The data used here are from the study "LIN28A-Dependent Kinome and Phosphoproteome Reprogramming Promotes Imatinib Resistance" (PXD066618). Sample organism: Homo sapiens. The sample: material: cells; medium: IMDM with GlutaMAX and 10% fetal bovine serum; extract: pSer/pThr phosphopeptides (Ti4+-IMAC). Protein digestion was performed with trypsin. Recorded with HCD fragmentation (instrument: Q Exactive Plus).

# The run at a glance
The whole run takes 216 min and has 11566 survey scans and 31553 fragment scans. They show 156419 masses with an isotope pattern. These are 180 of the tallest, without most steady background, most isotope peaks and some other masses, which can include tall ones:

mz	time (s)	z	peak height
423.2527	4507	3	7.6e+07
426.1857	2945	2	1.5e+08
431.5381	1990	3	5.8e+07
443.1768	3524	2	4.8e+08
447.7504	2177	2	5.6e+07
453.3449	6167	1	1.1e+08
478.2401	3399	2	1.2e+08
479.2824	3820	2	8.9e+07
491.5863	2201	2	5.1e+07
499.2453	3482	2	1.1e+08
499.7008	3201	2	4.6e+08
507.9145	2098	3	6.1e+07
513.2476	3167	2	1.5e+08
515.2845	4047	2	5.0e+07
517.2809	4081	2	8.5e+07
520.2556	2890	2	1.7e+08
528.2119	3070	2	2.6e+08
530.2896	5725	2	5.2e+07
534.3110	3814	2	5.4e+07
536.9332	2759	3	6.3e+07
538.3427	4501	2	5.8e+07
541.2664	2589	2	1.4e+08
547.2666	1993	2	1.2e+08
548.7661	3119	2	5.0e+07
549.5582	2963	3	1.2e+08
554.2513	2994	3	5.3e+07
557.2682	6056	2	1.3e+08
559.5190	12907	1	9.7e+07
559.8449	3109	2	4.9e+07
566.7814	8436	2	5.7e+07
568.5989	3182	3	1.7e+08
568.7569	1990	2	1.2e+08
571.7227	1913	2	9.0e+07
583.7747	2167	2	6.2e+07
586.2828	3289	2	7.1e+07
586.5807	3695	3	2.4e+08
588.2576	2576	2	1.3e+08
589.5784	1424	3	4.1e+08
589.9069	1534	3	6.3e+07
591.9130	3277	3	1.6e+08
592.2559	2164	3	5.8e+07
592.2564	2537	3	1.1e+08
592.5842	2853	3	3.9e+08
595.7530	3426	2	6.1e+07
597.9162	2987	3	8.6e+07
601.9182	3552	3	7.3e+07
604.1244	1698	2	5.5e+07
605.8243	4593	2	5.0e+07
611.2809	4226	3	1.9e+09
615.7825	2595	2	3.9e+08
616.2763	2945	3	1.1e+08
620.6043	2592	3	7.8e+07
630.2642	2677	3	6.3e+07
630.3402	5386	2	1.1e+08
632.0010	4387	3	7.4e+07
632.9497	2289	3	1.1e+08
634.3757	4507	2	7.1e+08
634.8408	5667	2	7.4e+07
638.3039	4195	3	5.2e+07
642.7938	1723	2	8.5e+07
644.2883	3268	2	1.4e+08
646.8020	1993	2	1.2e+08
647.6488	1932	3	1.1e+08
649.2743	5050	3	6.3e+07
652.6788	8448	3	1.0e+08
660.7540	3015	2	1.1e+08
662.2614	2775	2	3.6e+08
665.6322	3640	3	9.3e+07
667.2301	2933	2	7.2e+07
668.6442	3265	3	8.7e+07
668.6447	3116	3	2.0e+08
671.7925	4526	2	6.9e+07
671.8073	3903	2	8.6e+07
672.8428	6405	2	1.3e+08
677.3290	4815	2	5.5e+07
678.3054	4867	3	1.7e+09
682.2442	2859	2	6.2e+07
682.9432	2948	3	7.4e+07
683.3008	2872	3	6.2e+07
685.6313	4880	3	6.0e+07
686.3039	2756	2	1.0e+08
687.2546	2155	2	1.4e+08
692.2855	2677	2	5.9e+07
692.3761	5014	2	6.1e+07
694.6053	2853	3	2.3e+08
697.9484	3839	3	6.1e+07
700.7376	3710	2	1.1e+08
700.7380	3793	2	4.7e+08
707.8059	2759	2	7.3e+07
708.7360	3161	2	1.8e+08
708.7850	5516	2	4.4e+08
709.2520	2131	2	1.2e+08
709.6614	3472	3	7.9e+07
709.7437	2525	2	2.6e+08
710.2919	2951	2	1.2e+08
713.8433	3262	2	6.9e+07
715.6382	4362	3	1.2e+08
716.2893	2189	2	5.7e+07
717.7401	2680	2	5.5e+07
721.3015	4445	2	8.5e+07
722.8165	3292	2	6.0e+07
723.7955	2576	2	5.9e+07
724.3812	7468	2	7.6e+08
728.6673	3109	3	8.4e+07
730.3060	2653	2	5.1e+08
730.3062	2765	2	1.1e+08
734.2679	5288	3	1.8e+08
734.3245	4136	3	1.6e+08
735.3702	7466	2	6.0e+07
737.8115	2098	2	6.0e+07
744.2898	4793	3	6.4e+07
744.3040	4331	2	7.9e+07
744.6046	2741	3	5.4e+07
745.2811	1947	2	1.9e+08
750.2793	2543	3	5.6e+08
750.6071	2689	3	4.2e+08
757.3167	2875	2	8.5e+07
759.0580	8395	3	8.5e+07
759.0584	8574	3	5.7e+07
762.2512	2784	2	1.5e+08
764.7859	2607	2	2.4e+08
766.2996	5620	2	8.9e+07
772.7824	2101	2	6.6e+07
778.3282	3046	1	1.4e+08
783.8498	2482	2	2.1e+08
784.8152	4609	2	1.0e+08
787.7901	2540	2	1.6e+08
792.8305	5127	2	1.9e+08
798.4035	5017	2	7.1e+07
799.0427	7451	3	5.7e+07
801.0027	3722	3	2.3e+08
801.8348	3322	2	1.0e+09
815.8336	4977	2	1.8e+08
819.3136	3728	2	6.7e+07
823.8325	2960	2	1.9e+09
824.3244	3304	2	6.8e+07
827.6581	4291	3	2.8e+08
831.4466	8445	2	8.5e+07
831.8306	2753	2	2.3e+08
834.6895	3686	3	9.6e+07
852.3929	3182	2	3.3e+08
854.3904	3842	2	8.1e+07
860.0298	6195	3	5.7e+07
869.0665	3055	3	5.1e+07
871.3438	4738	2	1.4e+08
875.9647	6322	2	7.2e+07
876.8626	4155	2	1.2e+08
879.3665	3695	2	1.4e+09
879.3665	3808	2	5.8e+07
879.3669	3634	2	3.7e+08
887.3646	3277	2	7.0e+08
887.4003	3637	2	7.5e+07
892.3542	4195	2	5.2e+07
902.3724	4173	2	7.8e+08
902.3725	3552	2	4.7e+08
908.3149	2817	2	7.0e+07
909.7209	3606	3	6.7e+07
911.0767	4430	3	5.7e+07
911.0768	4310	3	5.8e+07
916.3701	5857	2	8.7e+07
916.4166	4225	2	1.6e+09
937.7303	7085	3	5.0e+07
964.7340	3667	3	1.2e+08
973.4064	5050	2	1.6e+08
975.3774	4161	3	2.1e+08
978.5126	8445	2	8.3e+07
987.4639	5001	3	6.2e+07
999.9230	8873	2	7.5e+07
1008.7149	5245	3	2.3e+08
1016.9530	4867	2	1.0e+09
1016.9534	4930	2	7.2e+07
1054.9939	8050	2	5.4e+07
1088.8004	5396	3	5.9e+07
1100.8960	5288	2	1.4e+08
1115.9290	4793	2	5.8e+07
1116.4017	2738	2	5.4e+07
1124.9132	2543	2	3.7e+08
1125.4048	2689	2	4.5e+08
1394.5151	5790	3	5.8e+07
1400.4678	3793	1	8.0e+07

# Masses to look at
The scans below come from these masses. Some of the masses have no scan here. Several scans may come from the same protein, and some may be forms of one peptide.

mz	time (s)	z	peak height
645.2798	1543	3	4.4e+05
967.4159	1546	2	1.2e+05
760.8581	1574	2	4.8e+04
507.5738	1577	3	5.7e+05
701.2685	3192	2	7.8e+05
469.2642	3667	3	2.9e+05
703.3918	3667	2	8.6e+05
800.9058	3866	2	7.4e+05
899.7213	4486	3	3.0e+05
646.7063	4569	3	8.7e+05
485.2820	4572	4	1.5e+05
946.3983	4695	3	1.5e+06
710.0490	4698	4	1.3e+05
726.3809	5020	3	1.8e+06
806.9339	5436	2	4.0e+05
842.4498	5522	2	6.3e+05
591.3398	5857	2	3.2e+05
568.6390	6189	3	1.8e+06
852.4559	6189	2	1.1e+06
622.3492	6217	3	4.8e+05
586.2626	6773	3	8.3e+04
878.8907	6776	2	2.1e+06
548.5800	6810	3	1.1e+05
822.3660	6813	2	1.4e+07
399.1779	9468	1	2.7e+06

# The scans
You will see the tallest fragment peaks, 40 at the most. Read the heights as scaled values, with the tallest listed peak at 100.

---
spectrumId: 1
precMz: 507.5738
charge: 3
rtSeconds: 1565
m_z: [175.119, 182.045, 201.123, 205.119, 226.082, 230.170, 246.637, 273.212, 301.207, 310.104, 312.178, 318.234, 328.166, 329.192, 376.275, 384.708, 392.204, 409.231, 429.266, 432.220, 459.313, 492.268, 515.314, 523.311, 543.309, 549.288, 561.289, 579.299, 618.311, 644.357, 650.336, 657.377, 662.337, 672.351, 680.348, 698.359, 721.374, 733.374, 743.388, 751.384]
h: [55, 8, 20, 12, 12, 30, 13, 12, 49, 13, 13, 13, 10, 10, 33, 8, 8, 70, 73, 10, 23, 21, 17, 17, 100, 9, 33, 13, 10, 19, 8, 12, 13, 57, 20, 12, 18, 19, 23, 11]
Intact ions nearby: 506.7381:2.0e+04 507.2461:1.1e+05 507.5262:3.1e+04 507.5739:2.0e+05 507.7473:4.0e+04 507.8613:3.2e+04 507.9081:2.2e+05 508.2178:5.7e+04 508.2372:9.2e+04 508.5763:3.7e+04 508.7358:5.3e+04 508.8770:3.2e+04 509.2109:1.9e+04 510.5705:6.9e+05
Possible peptides: {"[TMT6plex]-AQNEATST[Phospho]PHR": "98%"}
Marked peaks: y1 = 175.119, y3^2+ = 205.119, whole tag = 230.170, y4-H3PO4^2+ = 246.637, a1 = 273.212, b1 = 301.207, y2 = 312.178, y3-NH3 = 392.204, y3 = 409.231, b2 = 429.266, y4-H3PO4 = 492.268, a3 = 515.314, b3 = 543.309, y5-H3PO4 = 579.299, a4 = 644.357, b4 = 672.351, y6-H3PO4 = 680.348, b5 = 743.388, y7-H3PO4 = 751.384

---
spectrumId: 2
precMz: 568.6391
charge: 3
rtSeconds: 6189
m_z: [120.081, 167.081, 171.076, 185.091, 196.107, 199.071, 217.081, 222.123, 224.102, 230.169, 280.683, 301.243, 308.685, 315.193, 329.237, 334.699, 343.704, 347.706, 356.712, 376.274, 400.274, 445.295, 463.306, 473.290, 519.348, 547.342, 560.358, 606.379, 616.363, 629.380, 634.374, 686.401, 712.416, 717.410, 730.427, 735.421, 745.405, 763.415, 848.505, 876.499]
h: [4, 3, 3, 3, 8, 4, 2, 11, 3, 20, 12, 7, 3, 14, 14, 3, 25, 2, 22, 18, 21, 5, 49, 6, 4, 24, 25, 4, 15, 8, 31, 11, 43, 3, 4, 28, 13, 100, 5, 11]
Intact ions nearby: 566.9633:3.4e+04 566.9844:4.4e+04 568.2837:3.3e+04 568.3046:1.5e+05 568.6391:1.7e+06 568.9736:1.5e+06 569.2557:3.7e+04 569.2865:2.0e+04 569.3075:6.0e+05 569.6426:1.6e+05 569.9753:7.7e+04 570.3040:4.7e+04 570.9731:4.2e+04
Possible peptides: {"[TMT6plex]-VAFSEITS[Phospho]PSK[TMT6plex]": "98%"}
Marked peaks: Imm-F = 120.081, PS-H2O internal = 167.081, PS internal = 185.091, SE-H2O internal = 199.071, SE internal = 217.081, whole tag = 230.169, y3^2+ = 280.683, a1 = 301.243, y4-H3PO4^2+ = 315.193, b1 = 329.237, y1 = 376.274, b2 = 400.274, y2-H2O = 445.295, y2 = 463.306, a3 = 519.348, b3 = 547.342, y3 = 560.358, a4 = 606.379, b4-H2O = 616.363, y4-H3PO4 = 629.380, b4 = 634.374, y5-H3PO4 = 730.427, a5 = 735.421, b5-H2O = 745.405, b5 = 763.415, a6 = 848.505, b6 = 876.499

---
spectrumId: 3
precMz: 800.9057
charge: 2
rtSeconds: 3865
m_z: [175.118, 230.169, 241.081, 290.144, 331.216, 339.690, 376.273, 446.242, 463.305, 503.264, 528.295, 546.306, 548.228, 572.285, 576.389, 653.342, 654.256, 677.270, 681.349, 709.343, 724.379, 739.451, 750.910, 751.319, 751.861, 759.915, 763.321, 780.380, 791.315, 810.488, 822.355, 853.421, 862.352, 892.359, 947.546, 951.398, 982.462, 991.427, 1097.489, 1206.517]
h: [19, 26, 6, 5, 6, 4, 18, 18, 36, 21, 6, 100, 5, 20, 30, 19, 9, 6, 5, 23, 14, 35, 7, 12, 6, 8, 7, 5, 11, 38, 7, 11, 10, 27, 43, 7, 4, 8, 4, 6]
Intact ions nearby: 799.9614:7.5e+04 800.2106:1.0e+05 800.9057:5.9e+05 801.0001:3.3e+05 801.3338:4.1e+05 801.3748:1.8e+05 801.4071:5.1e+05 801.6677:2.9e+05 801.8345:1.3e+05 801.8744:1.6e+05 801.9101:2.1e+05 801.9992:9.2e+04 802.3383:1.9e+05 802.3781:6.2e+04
Possible peptides: {"[TMT6plex]-TDGC[Trioxidation]HAYLSK[TMT6plex]": "90%"}
Marked peaks: whole tag = 230.169, b1 = 331.216, y1 = 376.273, b2 = 446.242, y2 = 463.305, b3 = 503.264, y3 = 576.389, b4 = 654.256, y4 = 739.451, a5 = 763.321, b5 = 791.315, y5 = 810.488, b6 = 862.352, y6 = 947.546

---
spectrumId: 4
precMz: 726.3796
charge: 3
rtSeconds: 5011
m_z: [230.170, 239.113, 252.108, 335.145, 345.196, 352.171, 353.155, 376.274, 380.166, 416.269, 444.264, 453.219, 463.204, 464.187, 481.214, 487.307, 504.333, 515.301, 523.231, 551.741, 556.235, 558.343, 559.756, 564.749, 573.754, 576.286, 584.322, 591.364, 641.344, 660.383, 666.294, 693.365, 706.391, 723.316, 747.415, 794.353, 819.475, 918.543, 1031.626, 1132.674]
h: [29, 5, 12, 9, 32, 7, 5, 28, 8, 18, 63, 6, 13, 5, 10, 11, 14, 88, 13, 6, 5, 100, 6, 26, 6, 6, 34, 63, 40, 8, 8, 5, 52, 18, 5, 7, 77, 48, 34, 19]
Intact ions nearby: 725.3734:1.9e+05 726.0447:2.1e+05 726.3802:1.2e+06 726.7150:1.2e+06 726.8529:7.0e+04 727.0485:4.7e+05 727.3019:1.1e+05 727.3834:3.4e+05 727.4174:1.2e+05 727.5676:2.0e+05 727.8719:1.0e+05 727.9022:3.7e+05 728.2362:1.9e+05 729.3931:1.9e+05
Possible peptides: {"[TMT6plex]-DVAC[Trioxidation]GANHTLVLDSQK[TMT6plex]": "90%"}
Marked peaks: whole tag = 230.170, HT internal = 239.113, NH internal = 252.108, NHT-H2O internal = 335.145, b1 = 345.196, NHT internal = 353.155, y1 = 376.274, GANH internal = 380.166, a2 = 416.269, b2 = 444.264, a3 = 487.307, y2 = 504.333, b3 = 515.301, b8^2+ = 523.231, b9-H2O^2+ = 564.749, b9^2+ = 573.754, y3 = 591.364, b4 = 666.294, y4 = 706.391, b5 = 723.316, y12-H2O^2+ = 747.415, b6 = 794.353, y5 = 819.475, y6 = 918.543, y7 = 1031.626, y8 = 1132.674

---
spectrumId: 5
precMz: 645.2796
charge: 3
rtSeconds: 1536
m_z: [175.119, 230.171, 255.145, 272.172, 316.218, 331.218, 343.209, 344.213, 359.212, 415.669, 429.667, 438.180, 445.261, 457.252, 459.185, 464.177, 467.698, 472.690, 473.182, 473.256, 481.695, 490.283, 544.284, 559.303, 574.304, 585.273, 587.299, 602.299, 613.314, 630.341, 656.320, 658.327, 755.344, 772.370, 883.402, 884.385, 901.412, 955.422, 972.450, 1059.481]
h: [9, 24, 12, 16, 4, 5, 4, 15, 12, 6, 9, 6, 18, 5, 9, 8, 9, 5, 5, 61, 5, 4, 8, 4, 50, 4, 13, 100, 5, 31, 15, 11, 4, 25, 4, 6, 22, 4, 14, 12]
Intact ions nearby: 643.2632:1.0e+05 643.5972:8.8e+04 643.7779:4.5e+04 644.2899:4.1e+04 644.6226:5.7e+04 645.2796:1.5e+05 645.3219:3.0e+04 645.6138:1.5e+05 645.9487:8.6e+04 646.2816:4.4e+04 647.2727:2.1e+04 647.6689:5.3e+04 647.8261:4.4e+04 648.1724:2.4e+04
Possible peptides: {"[TMT6plex]-ENNC[Trioxidation]HSAENNSNAPR": "90%"}
Marked peaks: y1 = 175.119, whole tag = 230.171, y2-NH3 = 255.145, y2 = 272.172, a1 = 331.218, y3 = 343.209, b1 = 359.212, b5-NH3^2+ = 429.667, b5^2+ = 438.180, a2 = 445.261, y4 = 457.252, b6-H2O^2+ = 472.690, b6-NH3^2+ = 473.182, b2 = 473.256, b6^2+ = 481.695, y5 = 544.284, a3 = 559.303, b3 = 587.299, y6 = 658.327, y7-NH3 = 755.344, y7 = 772.370, y8-H2O = 883.402, y8-NH3 = 884.385, y8 = 901.412, y9-NH3 = 955.422, y9 = 972.450, y10 = 1059.481

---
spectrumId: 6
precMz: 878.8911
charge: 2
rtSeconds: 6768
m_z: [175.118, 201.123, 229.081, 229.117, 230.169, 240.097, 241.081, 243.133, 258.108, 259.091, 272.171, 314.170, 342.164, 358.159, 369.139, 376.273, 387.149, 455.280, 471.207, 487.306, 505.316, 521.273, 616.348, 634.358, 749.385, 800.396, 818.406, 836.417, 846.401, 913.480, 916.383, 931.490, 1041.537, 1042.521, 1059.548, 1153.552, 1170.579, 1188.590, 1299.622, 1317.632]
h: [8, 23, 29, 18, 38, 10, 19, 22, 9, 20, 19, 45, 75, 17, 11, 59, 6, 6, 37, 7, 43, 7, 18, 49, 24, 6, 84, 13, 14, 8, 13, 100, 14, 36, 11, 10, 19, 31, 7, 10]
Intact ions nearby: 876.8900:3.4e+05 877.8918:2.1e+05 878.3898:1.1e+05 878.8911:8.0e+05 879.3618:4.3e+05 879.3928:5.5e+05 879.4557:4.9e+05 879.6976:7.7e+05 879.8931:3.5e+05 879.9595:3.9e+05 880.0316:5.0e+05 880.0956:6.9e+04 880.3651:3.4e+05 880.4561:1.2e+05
Possible peptides: {"[Acetyl]-ADLEEQLS[Phospho]DEEK[TMT6plex]": "99%"}
Marked peaks: DL-CO internal = 201.123, b2 = 229.081, DL internal = 229.117, whole tag = 230.169, EQ-H2O internal = 240.097, EE-H2O internal = 241.081, LE internal = 243.133, EQ internal = 258.108, EE internal = 259.091, a3 = 314.170, b3 = 342.164, DLE internal = 358.159, EEQ-H2O internal = 369.139, y1 = 376.273, EEQ internal = 387.149, b4 = 471.207, y2-H2O = 487.306, y2 = 505.316, y3-H2O = 616.348, y3 = 634.358, y4 = 749.385, y5-H3PO4 = 818.406, y5 = 916.383, y6-H3PO4 = 931.490, y7-H3PO4 = 1059.548, y8-H3PO4 = 1188.590, y9-H3PO4 = 1317.632

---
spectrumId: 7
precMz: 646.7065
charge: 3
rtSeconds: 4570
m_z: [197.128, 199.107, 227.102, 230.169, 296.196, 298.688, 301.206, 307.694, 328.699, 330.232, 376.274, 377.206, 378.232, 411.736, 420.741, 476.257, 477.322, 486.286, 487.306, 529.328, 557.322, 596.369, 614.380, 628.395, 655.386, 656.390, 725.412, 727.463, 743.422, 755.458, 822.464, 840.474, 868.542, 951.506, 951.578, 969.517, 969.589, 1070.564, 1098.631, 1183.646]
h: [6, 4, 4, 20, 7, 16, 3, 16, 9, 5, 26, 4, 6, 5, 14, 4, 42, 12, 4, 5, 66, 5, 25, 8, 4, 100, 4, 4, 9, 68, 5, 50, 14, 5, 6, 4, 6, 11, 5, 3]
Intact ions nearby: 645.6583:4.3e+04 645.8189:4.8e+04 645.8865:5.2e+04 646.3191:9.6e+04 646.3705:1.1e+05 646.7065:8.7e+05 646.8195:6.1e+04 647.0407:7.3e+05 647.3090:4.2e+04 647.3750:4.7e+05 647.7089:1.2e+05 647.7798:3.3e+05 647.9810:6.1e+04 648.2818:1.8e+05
Possible peptides: {"[TMT6plex]-AGGAAVVITEPEHTK[TMT6plex]": "99%"}
Marked peaks: EP-CO internal = 199.107, EP internal = 227.102, whole tag = 230.169, y3-H2O^2+ = 298.688, b1 = 301.206, y3^2+ = 307.694, a2 = 330.232, y1 = 376.274, y5-H2O^2+ = 411.736, y5^2+ = 420.741, y6-H2O^2+ = 476.257, y2 = 477.322, b4 = 486.286, a5 = 529.328, b5 = 557.322, y3-H2O = 596.369, y3 = 614.380, a6 = 628.395, b6 = 656.390, y4-H2O = 725.412, a7 = 727.463, y4 = 743.422, b7 = 755.458, y5-H2O = 822.464, y5 = 840.474, b8 = 868.542, y6-H2O = 951.506, b9-H2O = 951.578, y6 = 969.517, b9 = 969.589, y7 = 1070.564, b10 = 1098.631, y8 = 1183.646

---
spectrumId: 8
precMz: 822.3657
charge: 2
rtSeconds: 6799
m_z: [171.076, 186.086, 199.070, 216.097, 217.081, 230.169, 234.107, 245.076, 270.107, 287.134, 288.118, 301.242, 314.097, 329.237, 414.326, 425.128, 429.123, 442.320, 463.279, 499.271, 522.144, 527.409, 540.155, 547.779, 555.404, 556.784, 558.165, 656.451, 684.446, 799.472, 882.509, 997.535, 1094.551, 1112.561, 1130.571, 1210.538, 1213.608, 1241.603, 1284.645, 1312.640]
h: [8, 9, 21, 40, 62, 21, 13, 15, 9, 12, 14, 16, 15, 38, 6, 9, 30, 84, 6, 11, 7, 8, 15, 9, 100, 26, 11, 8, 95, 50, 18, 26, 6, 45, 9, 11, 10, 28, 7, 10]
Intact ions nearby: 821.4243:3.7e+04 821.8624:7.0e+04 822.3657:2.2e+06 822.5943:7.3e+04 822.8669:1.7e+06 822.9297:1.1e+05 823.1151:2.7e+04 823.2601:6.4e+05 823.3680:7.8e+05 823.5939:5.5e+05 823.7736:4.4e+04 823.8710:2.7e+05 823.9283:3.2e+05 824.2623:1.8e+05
Possible peptides: {"[TMT6plex]-VLIEDT[Phospho]DDEANT": "99%"}
Marked peaks: AN internal = 186.086, y2-H2O = 216.097, y2-NH3 = 217.081, whole tag = 230.169, y2 = 234.107, ED internal = 245.076, y3-H2O = 287.134, y3-NH3 = 288.118, a1 = 301.242, b1 = 329.237, a2 = 414.326, b2 = 442.320, a3 = 527.409, b3 = 555.404, a4 = 656.451, b4 = 684.446, b5 = 799.472, b6-H3PO4 = 882.509, b7-H3PO4 = 997.535, b8-H3PO4 = 1112.561, b8 = 1210.538, b9-H3PO4 = 1241.603, b10-H3PO4 = 1312.640

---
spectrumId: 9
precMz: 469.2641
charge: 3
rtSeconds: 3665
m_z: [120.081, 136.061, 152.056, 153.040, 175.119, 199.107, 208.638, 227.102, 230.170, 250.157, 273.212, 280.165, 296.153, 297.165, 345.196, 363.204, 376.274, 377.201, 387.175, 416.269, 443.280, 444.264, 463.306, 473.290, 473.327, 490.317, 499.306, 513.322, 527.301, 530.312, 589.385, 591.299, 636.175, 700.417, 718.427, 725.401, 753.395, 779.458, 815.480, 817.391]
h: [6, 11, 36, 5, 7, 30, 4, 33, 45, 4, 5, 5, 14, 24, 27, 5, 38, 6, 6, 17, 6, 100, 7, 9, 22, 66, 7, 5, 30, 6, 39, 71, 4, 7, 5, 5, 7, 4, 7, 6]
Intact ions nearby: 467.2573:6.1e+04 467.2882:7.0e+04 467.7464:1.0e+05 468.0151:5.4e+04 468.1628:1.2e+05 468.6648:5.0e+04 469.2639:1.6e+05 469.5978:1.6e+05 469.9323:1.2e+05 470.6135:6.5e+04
Possible peptides: {"[TMT6plex]-DVM[Oxidation]PEVNK[TMT6plex]": "99%"}
Marked peaks: PE-CO internal = 199.107, PE internal = 227.102, whole tag = 230.170, b1 = 345.196, y1 = 376.274, a2 = 416.269, b2 = 444.264, y2-NH3 = 473.290, y2 = 490.317, b3-CH4SO = 527.301, y3 = 589.385, b3 = 591.299, y4-H2O = 700.417, y4 = 718.427, b5-CH4SO = 753.395, y5 = 815.480, b5 = 817.391

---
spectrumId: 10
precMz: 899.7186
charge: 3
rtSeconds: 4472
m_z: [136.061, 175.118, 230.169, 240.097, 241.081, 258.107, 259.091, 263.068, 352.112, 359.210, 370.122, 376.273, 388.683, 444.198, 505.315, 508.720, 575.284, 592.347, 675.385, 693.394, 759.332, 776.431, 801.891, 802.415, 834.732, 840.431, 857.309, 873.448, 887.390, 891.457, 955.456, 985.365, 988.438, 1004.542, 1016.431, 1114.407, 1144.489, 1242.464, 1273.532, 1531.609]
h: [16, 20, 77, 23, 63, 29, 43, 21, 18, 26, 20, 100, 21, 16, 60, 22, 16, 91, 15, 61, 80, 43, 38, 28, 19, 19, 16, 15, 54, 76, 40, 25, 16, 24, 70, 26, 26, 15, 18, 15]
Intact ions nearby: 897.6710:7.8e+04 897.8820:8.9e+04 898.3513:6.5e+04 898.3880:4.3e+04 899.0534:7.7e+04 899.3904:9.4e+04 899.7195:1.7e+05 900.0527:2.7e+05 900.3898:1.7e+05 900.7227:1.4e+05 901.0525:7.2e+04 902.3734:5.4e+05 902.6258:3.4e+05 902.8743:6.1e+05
Possible peptides: {"[TMT6plex]-ESES[Phospho]DQEQEEEIDM[Oxidation]TSEK[TMT6plex]": "95%"}
Marked peaks: whole tag = 230.169, QE-H2O internal = 240.097, EE-H2O internal = 241.081, QE internal = 258.107, EE internal = 259.091, DM[Oxidation] internal = 263.068, b1 = 359.210, y1 = 376.273, y2 = 505.315, b3 = 575.284, y3 = 592.347, y4-H2O = 675.385, y4 = 693.394, b5-H3PO4 = 759.332, y5-CH4SO = 776.431, y5 = 840.431, b5 = 857.309, b6-H3PO4 = 887.390, y6-CH4SO = 891.457, y6 = 955.456, b6 = 985.365, y7-CH4SO = 1004.542, b7-H3PO4 = 1016.431, b7 = 1114.407, b8-H3PO4 = 1144.489, b8 = 1242.464, b9-H3PO4 = 1273.532, b11-H3PO4 = 1531.609

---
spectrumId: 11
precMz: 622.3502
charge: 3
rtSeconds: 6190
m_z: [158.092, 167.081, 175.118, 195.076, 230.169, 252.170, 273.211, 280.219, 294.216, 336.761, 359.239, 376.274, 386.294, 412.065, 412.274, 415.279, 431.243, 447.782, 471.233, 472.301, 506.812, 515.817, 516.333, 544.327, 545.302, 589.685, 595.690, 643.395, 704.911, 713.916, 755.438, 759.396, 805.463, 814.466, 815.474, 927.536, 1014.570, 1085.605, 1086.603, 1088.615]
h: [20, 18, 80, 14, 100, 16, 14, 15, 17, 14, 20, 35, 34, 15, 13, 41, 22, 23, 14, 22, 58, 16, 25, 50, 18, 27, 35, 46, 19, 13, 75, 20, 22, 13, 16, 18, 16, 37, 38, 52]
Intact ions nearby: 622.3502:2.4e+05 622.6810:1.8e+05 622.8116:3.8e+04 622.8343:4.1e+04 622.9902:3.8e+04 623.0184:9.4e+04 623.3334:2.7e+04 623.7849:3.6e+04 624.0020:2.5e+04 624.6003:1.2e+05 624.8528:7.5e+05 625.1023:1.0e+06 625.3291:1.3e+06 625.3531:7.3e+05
Possible peptides: {"[TMT6plex]-K[TMT6plex]LENS[Phospho]PLGEALR": "99%"}
Marked peaks: y1-NH3 = 158.092, y1 = 175.118, whole tag = 230.169, b1^2+ = 294.216, y3 = 359.239, b3^2+ = 415.279, b4^2+ = 472.301, b5-H3PO4^2+ = 506.812, y5 = 545.302, prec-H3PO4^3+ = 589.685, b9-H3PO4^2+ = 704.911, y7 = 755.438

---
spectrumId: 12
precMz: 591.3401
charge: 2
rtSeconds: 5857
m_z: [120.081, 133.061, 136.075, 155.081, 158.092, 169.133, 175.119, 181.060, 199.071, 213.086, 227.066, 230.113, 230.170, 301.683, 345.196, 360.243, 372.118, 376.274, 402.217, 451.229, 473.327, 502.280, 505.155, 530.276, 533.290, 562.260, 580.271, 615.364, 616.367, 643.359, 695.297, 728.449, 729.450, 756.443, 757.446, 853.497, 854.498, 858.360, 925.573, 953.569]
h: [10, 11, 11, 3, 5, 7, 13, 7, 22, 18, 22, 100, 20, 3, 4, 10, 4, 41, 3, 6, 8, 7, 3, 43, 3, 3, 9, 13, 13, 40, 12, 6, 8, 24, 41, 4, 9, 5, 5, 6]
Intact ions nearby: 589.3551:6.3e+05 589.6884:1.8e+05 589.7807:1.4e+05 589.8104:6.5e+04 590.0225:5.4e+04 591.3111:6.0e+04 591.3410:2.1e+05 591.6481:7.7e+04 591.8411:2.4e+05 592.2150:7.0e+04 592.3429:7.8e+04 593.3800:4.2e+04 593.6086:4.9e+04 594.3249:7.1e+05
Possible peptides: {"[TMT6plex]-DGQILPVPN": "99%"}
Marked peaks: y1 = 133.061, y2-NH3 = 213.086, y2 = 230.113, whole tag = 230.170, b1 = 345.196, b2 = 402.217, a3 = 502.280, b3 = 530.276, a4 = 615.364, b4 = 643.359, a5 = 728.449, b5 = 756.443, b6 = 853.497

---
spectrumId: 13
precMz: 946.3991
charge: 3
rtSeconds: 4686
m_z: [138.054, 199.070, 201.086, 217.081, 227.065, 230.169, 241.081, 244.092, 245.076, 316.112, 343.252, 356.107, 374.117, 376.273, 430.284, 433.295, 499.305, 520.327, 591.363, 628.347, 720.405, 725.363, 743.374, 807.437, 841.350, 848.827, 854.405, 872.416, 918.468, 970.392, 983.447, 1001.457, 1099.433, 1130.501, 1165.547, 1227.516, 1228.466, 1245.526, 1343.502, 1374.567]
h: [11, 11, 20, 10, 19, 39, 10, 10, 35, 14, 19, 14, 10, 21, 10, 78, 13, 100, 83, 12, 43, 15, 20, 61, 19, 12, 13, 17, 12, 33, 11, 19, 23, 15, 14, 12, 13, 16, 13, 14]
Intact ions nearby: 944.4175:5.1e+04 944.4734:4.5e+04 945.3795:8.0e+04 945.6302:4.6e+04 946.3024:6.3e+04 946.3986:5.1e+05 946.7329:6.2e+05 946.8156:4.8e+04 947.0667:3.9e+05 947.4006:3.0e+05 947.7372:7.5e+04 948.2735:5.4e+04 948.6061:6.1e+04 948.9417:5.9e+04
Possible peptides: {"[TMT6plex]-LSS[Phospho]EDEEEDEAEDDQSEASGK[TMT6plex]": "98%"}
Marked peaks: SE-H2O internal = 199.070, EA internal = 201.086, SE internal = 217.081, ED-H2O internal = 227.065, whole tag = 230.169, DQ internal = 244.092, ED internal = 245.076, DEA internal = 316.112, b1 = 343.252, EDE-H2O internal = 356.107, EDE internal = 374.117, y1 = 376.273, b2 = 430.284, y2 = 433.295, b3-H3PO4 = 499.305, y3 = 520.327, y4 = 591.363, b4-H3PO4 = 628.347, y5 = 720.405, b5-H3PO4 = 743.374, y6 = 807.437, b5 = 841.350, b6-H3PO4 = 872.416, y7-NH3 = 918.468, b6 = 970.392, b7-H3PO4 = 1001.457, b7 = 1099.433, b8-H3PO4 = 1130.501, y9 = 1165.547, b8 = 1228.466, b9-H3PO4 = 1245.526, b9 = 1343.502, b10-H3PO4 = 1374.567

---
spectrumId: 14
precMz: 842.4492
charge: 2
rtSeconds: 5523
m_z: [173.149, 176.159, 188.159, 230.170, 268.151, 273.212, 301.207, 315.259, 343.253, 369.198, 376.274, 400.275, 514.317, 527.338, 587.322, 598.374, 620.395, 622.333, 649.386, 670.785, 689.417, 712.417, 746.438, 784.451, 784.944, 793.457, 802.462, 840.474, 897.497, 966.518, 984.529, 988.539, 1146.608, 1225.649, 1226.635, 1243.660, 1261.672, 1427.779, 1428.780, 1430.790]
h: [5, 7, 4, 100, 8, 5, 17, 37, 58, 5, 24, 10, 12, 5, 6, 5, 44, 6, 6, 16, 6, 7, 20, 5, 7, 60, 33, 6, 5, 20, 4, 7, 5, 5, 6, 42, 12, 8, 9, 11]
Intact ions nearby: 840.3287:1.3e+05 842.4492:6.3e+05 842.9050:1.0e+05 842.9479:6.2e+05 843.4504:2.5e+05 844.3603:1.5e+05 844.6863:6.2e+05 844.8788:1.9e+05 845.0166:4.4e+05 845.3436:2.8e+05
Possible peptides: {"[TMT6plex]-LPSANQGS[Phospho]PFK[TMT6plex]": "99%"}
Marked peaks: whole tag = 230.170, a1 = 315.259, b1 = 343.253, y1 = 376.274, b3 = 527.338, b4 = 598.374, y3 = 620.395, y10-H3PO4^2+ = 622.333, y4-H3PO4 = 689.417, b5 = 712.417, y5-H3PO4 = 746.438, prec-H3PO4^2+ = 793.457, b6 = 840.474, b7 = 897.497, b8-H3PO4 = 966.518, y7-H3PO4 = 988.539, y9-H3PO4 = 1146.608, y10-H3PO4 = 1243.660

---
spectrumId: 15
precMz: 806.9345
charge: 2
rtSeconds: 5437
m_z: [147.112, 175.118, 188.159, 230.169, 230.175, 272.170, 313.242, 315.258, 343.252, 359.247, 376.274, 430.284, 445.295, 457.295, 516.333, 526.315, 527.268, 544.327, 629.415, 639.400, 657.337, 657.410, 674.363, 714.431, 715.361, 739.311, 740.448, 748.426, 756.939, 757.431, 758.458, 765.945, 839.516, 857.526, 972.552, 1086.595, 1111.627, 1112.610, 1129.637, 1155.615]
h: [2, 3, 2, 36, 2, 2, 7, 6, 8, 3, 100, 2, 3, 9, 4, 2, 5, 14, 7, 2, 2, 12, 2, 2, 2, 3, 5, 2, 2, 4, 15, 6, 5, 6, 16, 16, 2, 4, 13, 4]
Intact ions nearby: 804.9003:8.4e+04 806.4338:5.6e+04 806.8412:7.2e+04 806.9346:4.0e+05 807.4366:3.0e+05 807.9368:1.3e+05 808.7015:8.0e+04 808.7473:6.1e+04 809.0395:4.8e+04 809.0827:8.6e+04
Possible peptides: {"[TMT6plex]-INSITVDNC[Trioxidation]K[TMT6plex]": "90%"}
Marked peaks: whole tag = 230.169, a1 = 315.258, b1 = 343.252, y1-NH3 = 359.247, y1 = 376.274, b2 = 457.295, a3 = 516.333, b3-H2O = 526.315, y2 = 527.268, b3 = 544.327, a4 = 629.415, b4-H2O = 639.400, b4 = 657.410, y4-NH3 = 739.311, b5-H2O = 740.448, b5 = 758.458, b6-H2O = 839.516, b6 = 857.526, b7 = 972.552, b8 = 1086.595

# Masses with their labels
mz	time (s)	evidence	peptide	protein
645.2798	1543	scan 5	[TMT6plex]-ENNC[Trioxidation]HSAENNSNAPR	ESCO2
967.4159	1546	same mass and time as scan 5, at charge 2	[TMT6plex]-ENNC[Trioxidation]HSAENNSNAPR	ESCO2
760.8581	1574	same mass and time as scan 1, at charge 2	[TMT6plex]-AQNEATST[Phospho]PHR	ORC1
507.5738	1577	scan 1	[TMT6plex]-AQNEATST[Phospho]PHR	ORC1
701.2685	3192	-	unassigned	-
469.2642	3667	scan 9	[TMT6plex]-DVM[Oxidation]PEVNK[TMT6plex]	GPI
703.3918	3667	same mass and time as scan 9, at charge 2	[TMT6plex]-DVM[Oxidation]PEVNK[TMT6plex]	GPI
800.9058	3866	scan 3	[TMT6plex]-TDGC[Trioxidation]HAYLSK[TMT6plex]	CAP1
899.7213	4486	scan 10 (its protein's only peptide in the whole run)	[TMT6plex]-ESES[Phospho]DQEQEEEIDM[Oxidation]TSEK[TMT6plex]	ANK2 (rests on one peptide)
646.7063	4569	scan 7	[TMT6plex]-AGGAAVVITEPEHTK[TMT6plex]	RCC2
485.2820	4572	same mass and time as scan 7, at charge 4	[TMT6plex]-AGGAAVVITEPEHTK[TMT6plex]	RCC2
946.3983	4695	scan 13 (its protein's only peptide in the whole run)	[TMT6plex]-LSS[Phospho]EDEEEDEAEDDQSEASGK[TMT6plex]	NGDN (rests on one peptide)
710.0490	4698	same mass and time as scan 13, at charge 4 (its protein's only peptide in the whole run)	[TMT6plex]-LSS[Phospho]EDEEEDEAEDDQSEASGK[TMT6plex]	NGDN (rests on one peptide)
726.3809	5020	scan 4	[TMT6plex]-DVAC[Trioxidation]GANHTLVLDSQK[TMT6plex]	RCC2
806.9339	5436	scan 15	[TMT6plex]-INSITVDNC[Trioxidation]K[TMT6plex]	CAP1
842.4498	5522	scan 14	[TMT6plex]-LPSANQGS[Phospho]PFK[TMT6plex]	ESCO2
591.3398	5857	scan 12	[TMT6plex]-DGQILPVPN	RCC2
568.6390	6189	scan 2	[TMT6plex]-VAFSEITS[Phospho]PSK[TMT6plex]	ORC1
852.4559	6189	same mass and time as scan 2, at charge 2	[TMT6plex]-VAFSEITS[Phospho]PSK[TMT6plex]	ORC1
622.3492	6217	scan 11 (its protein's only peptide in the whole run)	[TMT6plex]-K[TMT6plex]LENS[Phospho]PLGEALR	OCIAD1 (rests on one peptide)
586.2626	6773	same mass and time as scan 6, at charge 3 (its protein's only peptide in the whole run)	[Acetyl]-ADLEEQLS[Phospho]DEEK[TMT6plex]	CAPZA2 (rests on one peptide)
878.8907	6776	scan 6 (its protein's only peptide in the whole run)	[Acetyl]-ADLEEQLS[Phospho]DEEK[TMT6plex]	CAPZA2 (rests on one peptide)
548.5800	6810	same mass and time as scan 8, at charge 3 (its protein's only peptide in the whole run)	[TMT6plex]-VLIEDT[Phospho]DDEANT	XPR1 (rests on one peptide)
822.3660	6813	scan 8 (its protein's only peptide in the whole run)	[TMT6plex]-VLIEDT[Phospho]DDEANT	XPR1 (rests on one peptide)
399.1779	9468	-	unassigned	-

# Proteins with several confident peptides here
- Scans 1 and 2: 2 peptides of Origin recognition complex subunit 1 (ORC1, Q13415). These scans cover residues 266-276 and 368-378 of its 861 residues.
- Scans 3 and 15: 2 peptides of Adenylyl cyclase-associated protein 1 (CAP1, Q01518). These scans cover residues 367-376 and 413-422 of its 475 residues.
- Scans 4, 7 and 12: 3 peptides of Protein RCC2 (RCC2, Q9P258). These scans cover residues 78-92, 321-329 and 334-349 of its 522 residues.
- Scans 5 and 14: 2 peptides of N-acetyltransferase ESCO2 (ESCO2, Q56NI9). These scans cover residues 68-78 and 179-193 of its 601 residues.